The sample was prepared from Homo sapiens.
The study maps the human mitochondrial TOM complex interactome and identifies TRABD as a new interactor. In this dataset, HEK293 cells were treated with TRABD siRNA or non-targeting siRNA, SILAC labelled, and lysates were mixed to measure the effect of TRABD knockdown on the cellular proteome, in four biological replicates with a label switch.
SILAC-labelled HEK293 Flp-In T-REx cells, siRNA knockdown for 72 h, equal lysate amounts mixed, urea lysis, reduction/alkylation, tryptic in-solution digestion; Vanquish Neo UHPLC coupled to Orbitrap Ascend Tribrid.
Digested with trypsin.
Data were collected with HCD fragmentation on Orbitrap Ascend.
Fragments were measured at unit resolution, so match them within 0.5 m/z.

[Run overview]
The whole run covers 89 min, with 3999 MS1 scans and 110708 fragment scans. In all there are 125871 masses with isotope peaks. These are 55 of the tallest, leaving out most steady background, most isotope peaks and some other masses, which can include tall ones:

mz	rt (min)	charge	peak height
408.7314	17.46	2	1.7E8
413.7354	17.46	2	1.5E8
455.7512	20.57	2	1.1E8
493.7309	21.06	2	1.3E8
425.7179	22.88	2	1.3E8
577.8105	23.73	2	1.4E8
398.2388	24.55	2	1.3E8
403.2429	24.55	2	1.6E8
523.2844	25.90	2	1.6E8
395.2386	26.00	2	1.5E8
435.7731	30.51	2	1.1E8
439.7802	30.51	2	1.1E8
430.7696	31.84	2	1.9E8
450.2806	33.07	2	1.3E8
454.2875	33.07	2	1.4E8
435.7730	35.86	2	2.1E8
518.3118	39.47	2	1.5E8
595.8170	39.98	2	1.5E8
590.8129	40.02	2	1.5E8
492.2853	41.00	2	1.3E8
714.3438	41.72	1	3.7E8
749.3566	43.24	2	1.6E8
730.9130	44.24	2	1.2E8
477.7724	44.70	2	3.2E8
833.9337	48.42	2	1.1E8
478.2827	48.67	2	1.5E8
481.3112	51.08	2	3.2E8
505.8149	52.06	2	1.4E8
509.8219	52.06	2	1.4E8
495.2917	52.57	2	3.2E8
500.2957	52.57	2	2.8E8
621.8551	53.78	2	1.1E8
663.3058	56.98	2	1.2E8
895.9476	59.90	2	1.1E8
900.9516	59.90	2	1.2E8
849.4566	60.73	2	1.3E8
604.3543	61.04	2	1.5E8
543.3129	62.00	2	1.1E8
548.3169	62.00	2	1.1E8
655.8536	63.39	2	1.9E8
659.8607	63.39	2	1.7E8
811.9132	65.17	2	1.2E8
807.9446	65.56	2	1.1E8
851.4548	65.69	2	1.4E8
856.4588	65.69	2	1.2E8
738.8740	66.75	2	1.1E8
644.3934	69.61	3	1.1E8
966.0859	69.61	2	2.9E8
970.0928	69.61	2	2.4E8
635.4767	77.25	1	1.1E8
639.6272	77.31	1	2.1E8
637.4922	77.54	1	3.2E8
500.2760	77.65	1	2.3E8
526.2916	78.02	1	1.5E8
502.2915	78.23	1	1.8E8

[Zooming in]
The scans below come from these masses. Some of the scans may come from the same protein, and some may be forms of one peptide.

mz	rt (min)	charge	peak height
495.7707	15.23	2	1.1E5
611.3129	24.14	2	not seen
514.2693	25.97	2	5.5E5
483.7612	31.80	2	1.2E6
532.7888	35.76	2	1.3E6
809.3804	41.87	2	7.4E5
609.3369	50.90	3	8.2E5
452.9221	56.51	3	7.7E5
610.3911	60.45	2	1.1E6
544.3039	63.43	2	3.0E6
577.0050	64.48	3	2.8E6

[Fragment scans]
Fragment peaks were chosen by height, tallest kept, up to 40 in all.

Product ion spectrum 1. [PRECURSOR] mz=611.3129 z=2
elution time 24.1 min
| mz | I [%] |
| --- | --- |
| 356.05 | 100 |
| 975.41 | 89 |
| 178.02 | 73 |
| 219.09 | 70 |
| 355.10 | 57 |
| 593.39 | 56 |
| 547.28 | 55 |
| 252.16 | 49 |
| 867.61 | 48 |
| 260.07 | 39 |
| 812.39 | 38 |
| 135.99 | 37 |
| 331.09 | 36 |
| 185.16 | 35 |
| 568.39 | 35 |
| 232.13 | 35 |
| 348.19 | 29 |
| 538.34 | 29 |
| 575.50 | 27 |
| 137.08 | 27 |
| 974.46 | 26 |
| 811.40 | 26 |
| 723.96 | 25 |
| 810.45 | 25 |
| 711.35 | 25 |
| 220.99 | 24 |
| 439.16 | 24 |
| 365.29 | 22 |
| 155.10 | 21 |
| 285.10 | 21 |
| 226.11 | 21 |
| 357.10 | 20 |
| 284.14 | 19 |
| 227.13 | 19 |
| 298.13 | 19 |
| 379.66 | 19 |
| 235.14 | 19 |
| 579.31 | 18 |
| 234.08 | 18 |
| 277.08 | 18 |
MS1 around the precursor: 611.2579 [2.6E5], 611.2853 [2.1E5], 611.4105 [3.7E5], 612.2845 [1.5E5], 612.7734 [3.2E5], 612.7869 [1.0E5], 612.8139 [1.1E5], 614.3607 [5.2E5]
What each peak is: 355.10 = b4, 547.28 = y10(2+), 252.16 = y2, 867.61 = y8, 348.19 = y3-NH3, 538.34 = y10-H2O(2+), 810.45 = y7, 711.35 = b8-NH3, 365.29 = y3, 155.10 = y1, 226.11 = b3, 235.14 = y2-NH3, 234.08 = y2-H2O
ID: AGPEGTSQEIPK[Label:13C(6)15N(2)]
Assignment confidence: firm
Protein: Ribonucleases P/MRP protein subunit POP1 (POP1, Q99575)

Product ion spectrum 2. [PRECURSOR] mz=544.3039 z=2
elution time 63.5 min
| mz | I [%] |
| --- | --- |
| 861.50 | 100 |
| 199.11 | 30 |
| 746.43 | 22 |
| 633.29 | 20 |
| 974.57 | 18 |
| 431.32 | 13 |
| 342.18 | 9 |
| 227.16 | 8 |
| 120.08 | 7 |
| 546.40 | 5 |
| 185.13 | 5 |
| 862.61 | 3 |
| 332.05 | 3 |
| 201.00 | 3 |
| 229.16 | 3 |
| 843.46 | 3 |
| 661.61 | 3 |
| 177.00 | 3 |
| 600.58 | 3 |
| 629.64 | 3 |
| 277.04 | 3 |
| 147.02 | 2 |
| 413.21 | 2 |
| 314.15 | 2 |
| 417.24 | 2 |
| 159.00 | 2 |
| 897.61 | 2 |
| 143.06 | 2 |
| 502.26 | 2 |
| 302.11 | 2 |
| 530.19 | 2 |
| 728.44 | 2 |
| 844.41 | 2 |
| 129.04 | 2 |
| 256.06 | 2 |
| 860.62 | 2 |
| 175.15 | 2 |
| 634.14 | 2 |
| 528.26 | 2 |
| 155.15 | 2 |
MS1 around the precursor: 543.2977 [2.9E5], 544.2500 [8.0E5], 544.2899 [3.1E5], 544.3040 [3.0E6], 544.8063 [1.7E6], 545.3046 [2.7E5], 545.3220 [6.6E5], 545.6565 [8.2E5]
What each peak is: 861.50 = y7, 199.11 = a2, 746.43 = y6, 633.29 = y5, 974.57 = y8, 431.32 = y3, 342.18 = b3, 227.16 = b2, 120.08 = imm. F, 546.40 = y4, 185.13 = y1, 862.61 = y7 M+1, 843.46 = y7-H2O, 413.21 = y3-H2O, 634.14 = y5 M+1, 528.26 = y4-H2O
ID: IIDISDVFR[Label:13C(6)15N(4)]
Assignment confidence: firm
Protein: Aspartate--tRNA ligase, mitochondrial (DARS2, Q6PI48)

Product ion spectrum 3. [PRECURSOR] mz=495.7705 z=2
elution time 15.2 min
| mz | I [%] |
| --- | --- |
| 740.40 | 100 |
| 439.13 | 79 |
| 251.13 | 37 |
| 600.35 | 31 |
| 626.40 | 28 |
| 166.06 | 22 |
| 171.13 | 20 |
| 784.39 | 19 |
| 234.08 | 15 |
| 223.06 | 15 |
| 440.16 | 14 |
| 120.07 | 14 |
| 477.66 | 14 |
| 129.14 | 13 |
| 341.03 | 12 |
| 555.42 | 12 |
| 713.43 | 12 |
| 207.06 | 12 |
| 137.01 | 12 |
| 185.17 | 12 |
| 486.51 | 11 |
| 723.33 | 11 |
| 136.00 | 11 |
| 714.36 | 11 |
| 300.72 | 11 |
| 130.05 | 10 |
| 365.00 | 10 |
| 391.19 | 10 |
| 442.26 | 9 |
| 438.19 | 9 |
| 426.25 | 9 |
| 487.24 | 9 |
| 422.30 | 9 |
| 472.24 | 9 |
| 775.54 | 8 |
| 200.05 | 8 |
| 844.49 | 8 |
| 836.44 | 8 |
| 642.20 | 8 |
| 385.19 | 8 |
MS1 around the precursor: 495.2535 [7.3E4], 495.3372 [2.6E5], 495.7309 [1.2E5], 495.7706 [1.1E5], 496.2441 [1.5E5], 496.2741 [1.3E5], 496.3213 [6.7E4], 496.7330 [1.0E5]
What each peak is: 740.40 = y6, 439.13 = y7(2+), 251.13 = b2, 626.40 = y5, 555.42 = y4, 185.17 = y1, 426.25 = y3
ID: IHNAELQR[Label:13C(6)15N(4)]
Assignment confidence: firm
Protein: Aspartate--tRNA ligase, mitochondrial (DARS2, Q6PI48)

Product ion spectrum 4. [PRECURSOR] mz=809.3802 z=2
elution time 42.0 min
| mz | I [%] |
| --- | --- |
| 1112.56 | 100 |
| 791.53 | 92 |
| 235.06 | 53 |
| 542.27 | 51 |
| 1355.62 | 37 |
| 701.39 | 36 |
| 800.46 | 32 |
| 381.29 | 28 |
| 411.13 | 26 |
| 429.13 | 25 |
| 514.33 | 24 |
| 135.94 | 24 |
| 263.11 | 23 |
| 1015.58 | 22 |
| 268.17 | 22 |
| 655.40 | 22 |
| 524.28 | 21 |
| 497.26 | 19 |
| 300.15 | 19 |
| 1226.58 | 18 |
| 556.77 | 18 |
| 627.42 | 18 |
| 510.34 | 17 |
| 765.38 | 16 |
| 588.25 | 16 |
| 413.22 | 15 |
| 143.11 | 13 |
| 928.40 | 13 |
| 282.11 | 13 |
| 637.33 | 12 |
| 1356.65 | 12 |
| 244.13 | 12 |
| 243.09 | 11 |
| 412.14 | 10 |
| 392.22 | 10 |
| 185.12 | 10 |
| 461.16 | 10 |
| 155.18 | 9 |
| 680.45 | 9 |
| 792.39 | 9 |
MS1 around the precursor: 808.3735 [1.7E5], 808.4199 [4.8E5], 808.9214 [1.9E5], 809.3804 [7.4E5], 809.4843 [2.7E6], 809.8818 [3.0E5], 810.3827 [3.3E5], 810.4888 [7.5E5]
What each peak is: 1112.56 = y9, 235.06 = a2, 1355.62 = y11, 701.39 = y5, 263.11 = b2, 1015.58 = y8, 1226.58 = y10, 556.77 = y9(2+), 588.25 = y4, 928.40 = y7, 1356.65 = y11 M+1, 392.22 = b3, 185.12 = y1
ID: YVENPSQVLNC[Carbamidomethyl]ER[Label:13C(6)15N(4)]
Assignment confidence: firm
Protein: Nuclear pore complex protein Nup155 (NUP155, O75694)

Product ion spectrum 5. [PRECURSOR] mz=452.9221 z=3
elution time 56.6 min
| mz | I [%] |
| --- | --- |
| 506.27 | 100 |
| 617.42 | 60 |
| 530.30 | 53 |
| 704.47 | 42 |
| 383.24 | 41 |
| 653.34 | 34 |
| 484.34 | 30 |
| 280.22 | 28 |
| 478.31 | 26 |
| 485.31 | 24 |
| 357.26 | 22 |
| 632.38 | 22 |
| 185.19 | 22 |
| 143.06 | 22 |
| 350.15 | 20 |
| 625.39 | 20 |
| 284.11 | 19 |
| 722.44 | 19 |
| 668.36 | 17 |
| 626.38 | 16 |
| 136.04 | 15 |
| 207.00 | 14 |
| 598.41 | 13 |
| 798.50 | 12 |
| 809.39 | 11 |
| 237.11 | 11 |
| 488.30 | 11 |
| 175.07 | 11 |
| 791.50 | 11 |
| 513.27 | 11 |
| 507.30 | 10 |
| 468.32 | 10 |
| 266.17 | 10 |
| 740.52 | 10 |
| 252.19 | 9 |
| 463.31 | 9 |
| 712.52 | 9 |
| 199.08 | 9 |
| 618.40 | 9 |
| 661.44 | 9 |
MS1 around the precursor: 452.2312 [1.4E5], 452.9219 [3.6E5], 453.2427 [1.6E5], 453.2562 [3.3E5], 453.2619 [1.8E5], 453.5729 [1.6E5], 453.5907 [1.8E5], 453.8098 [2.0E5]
What each peak is: 506.27 = b4, 617.42 = y5, 530.30 = y4, 704.47 = y6, 383.24 = y3, 653.34 = b5, 280.22 = b2, 478.31 = a4, 185.19 = y1, 284.11 = y2, 809.39 = b7-H2O, 513.27 = y4-NH3, 507.30 = b4 M+1, 740.52 = b6, 252.19 = a2, 618.40 = y5 M+1
ID: R[Label:13C(6)15N(4)]IPEFSSFVVR[Label:13C(6)15N(4)]
Assignment confidence: firm
Protein: Aspartate--tRNA ligase, mitochondrial (DARS2, Q6PI48)

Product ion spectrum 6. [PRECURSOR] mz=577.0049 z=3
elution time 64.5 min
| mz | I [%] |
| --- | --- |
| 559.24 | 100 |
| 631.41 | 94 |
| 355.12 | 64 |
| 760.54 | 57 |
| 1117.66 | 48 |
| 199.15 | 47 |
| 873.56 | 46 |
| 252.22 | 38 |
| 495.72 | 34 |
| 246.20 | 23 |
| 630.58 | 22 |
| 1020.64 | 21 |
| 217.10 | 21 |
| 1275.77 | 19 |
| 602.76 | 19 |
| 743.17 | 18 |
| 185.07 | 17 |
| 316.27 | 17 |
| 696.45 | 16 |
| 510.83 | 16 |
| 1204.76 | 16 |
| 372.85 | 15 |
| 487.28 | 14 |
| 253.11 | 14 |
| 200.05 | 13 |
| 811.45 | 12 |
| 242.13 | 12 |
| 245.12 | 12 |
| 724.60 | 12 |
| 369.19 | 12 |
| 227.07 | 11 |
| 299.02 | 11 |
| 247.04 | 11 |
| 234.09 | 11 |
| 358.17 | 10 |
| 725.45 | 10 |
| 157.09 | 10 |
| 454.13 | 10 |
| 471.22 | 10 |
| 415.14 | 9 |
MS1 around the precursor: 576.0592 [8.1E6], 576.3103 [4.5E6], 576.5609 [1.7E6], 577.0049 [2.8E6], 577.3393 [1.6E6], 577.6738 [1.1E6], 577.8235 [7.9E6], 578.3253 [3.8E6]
What each peak is: 559.24 = y9(2+), 631.41 = y5, 355.12 = b7(2+), 760.54 = y6, 1117.66 = y9, 199.15 = a2 or y3(2+), 873.56 = y7, 1020.64 = y8, 1275.77 = y11, 602.76 = y10(2+), 743.17 = y13-H2O(2+), 185.07 = y1, 316.27 = y5(2+), 510.83 = y8(2+), 1204.76 = y10, 227.07 = b2
ID: LLQVASPFLEPHLVR[Label:13C(6)15N(4)]
Assignment confidence: firm
Protein: Nuclear pore complex protein Nup155 (NUP155, O75694)

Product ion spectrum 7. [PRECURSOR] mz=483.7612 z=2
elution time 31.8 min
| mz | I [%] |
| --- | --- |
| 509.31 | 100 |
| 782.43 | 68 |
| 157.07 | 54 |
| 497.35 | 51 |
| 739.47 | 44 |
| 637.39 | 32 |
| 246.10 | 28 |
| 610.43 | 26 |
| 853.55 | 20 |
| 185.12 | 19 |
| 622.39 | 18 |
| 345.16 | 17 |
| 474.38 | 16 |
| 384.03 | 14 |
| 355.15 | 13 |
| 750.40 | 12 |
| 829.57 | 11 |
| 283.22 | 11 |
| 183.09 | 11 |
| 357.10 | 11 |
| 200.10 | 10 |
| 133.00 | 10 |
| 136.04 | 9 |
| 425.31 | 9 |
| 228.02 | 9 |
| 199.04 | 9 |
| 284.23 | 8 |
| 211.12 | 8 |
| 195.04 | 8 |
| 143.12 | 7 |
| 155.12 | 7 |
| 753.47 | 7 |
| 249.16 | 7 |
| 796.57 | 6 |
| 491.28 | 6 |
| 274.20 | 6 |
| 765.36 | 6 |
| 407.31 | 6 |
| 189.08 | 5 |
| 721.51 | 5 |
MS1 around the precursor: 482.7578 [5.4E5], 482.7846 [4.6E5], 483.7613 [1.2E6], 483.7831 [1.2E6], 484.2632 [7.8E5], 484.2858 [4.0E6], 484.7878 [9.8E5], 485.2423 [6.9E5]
What each peak is: 509.31 = y5, 782.43 = y7, 157.07 = a2, 185.12 = b2, 622.39 = y6, 345.16 = b3, 283.22 = y3, 155.12 = y1, 491.28 = y5-H2O, 765.36 = y7-NH3
ID: AIC[Carbamidomethyl]IPEGAK[Label:13C(6)15N(2)]
Assignment confidence: firm
Protein: Aspartate--tRNA ligase, mitochondrial (DARS2, Q6PI48)

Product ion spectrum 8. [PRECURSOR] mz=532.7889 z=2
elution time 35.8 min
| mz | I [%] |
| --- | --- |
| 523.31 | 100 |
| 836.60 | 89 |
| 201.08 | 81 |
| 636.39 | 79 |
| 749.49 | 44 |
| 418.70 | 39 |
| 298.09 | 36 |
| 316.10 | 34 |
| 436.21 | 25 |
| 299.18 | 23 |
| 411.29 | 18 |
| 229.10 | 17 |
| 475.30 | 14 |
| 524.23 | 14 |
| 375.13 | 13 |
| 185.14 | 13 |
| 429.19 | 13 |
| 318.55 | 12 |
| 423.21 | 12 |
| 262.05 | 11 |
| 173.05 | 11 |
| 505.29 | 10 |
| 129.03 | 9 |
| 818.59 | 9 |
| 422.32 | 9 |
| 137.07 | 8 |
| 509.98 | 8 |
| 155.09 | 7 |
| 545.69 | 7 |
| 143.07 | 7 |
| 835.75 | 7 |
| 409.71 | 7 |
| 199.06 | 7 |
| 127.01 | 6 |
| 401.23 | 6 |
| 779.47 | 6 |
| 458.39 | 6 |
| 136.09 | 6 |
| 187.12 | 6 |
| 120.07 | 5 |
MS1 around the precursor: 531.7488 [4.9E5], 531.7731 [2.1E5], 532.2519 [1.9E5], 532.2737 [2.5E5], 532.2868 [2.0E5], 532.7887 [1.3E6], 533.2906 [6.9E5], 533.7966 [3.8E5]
What each peak is: 523.31 = y5, 836.60 = y8, 201.08 = a2, 636.39 = y6, 749.49 = y7, 418.70 = y8(2+), 298.09 = b3-H2O, 316.10 = b3, 436.21 = y4, 299.18 = y3, 411.29 = b4-H2O, 229.10 = b2, 475.30 = y9(2+), 524.23 = y5 M+1, 185.14 = y1, 429.19 = b4, 262.05 = y5(2+), 505.29 = y5-H2O, 409.71 = y8-H2O(2+), 401.23 = a4
ID: DLSLLSHGGR[Label:13C(6)15N(4)]
Assignment confidence: firm
Protein: Quinone oxidoreductase (CRYZ, Q08257)

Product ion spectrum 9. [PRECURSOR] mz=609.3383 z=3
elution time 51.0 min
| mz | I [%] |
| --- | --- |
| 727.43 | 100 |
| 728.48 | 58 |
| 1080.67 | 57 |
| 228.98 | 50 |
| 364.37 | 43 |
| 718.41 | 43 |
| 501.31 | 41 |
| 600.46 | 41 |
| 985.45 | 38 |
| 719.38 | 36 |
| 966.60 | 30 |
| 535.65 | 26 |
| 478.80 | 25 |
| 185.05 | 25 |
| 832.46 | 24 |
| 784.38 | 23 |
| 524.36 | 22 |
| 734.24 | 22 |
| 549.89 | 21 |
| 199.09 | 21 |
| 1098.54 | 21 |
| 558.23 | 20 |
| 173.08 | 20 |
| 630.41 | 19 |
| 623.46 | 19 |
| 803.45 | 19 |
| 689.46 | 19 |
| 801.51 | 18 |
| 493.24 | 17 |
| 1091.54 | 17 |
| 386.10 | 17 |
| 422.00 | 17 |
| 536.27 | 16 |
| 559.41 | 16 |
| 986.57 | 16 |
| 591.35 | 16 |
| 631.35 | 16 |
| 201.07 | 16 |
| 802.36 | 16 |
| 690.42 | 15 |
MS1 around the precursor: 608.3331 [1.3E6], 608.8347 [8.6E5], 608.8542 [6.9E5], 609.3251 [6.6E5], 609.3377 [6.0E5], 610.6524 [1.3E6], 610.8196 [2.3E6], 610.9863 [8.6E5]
What each peak is: nothing assigned
ID: no peptide assigned

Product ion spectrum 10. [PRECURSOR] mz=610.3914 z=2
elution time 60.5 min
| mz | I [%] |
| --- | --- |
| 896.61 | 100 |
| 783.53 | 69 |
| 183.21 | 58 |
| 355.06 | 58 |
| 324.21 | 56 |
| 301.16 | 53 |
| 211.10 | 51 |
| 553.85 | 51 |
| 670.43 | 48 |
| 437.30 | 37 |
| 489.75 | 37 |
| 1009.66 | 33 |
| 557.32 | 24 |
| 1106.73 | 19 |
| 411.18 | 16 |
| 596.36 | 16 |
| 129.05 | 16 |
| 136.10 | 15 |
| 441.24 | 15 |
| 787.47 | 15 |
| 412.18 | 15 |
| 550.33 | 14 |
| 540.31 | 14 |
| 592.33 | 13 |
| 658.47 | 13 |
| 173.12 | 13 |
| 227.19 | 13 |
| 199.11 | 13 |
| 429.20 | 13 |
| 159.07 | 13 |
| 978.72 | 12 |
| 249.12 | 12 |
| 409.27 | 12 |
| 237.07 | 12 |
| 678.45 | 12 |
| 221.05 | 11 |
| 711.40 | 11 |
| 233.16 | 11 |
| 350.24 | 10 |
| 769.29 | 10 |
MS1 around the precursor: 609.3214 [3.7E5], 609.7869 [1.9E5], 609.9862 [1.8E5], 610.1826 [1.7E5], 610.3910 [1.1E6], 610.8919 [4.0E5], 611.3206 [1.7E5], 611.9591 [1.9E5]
What each peak is: 896.61 = y8, 783.53 = y7, 183.21 = a2, 324.21 = b3, 301.16 = y3, 211.10 = b2, 553.85 = y10(2+), 670.43 = y6, 437.30 = b4, 1009.66 = y9, 557.32 = y5, 1106.73 = y10, 411.18 = y4-H2O, 129.05 = y1-H2O, 550.33 = b5, 540.31 = y5-NH3, 429.20 = y4, 409.27 = a4
ID: IPILLIQQPGK
Assignment confidence: firm
Protein: Ribonucleases P/MRP protein subunit POP1 (POP1, Q99575)

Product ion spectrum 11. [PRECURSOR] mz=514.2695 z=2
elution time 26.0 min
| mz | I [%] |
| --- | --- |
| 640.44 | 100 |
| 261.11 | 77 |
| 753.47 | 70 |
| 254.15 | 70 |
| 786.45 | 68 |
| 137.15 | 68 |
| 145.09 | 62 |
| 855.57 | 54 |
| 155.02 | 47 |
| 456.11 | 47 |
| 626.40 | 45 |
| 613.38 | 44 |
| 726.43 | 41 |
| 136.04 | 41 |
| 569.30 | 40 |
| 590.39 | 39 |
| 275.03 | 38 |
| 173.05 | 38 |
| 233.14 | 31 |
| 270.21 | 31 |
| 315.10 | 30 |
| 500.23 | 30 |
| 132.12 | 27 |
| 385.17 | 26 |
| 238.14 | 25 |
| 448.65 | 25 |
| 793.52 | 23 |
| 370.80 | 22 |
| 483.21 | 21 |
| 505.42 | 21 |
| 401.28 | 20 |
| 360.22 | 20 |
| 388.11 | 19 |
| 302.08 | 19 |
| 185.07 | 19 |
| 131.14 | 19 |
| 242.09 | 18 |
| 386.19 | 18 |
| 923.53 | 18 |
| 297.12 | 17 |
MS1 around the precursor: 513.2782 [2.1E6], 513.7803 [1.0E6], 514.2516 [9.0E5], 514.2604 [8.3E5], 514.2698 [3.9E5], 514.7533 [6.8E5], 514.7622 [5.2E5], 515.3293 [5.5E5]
What each peak is: 137.15 = y1-H2O, 145.09 = a2, 855.57 = y7, 155.02 = y1, 613.38 = y5, 726.43 = y6, 173.05 = b2, 315.10 = y2, 500.23 = y4, 483.21 = y4-NH3, 505.42 = p-H2O(2+), 302.08 = b3, 297.12 = y2-H2O
ID: TAELLNAC[Carbamidomethyl]K[Label:13C(6)15N(2)]
Assignment confidence: firm
Protein: Aspartate--tRNA ligase, mitochondrial (DARS2, Q6PI48)

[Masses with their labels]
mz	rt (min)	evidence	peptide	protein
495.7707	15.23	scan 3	IHNAELQR[Label:13C(6)15N(4)]	DARS2
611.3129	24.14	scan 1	AGPEGTSQEIPK[Label:13C(6)15N(2)]	POP1
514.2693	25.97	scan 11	TAELLNAC[Carbamidomethyl]K[Label:13C(6)15N(2)]	DARS2
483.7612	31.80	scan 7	AIC[Carbamidomethyl]IPEGAK[Label:13C(6)15N(2)]	DARS2
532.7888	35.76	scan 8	DLSLLSHGGR[Label:13C(6)15N(4)]	CRYZ
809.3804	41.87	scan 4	YVENPSQVLNC[Carbamidomethyl]ER[Label:13C(6)15N(4)]	NUP155
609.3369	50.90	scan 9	not assigned	-
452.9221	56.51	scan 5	R[Label:13C(6)15N(4)]IPEFSSFVVR[Label:13C(6)15N(4)]	DARS2
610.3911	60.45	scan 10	IPILLIQQPGK	POP1
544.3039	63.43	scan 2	IIDISDVFR[Label:13C(6)15N(4)]	DARS2
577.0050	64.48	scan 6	LLQVASPFLEPHLVR[Label:13C(6)15N(4)]	NUP155

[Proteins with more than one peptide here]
- Scans 1 and 10: 2 peptides of Ribonucleases P/MRP protein subunit POP1 (POP1, Q99575). These scans cover residues 89-100 and 595-605 of its 1024 residues.
- Scans 2, 3, 5, 7 and 11: 5 peptides of Aspartate--tRNA ligase, mitochondrial (DARS2, Q6PI48). These scans cover residues 40-50, 145-153, 341-349, 369-377 and 543-550 of its 645 residues.
- Scans 4 and 6: 2 peptides of Nuclear pore complex protein Nup155 (NUP155, O75694). These scans cover residues 1052-1066 and 1334-1346 of its 1391 residues.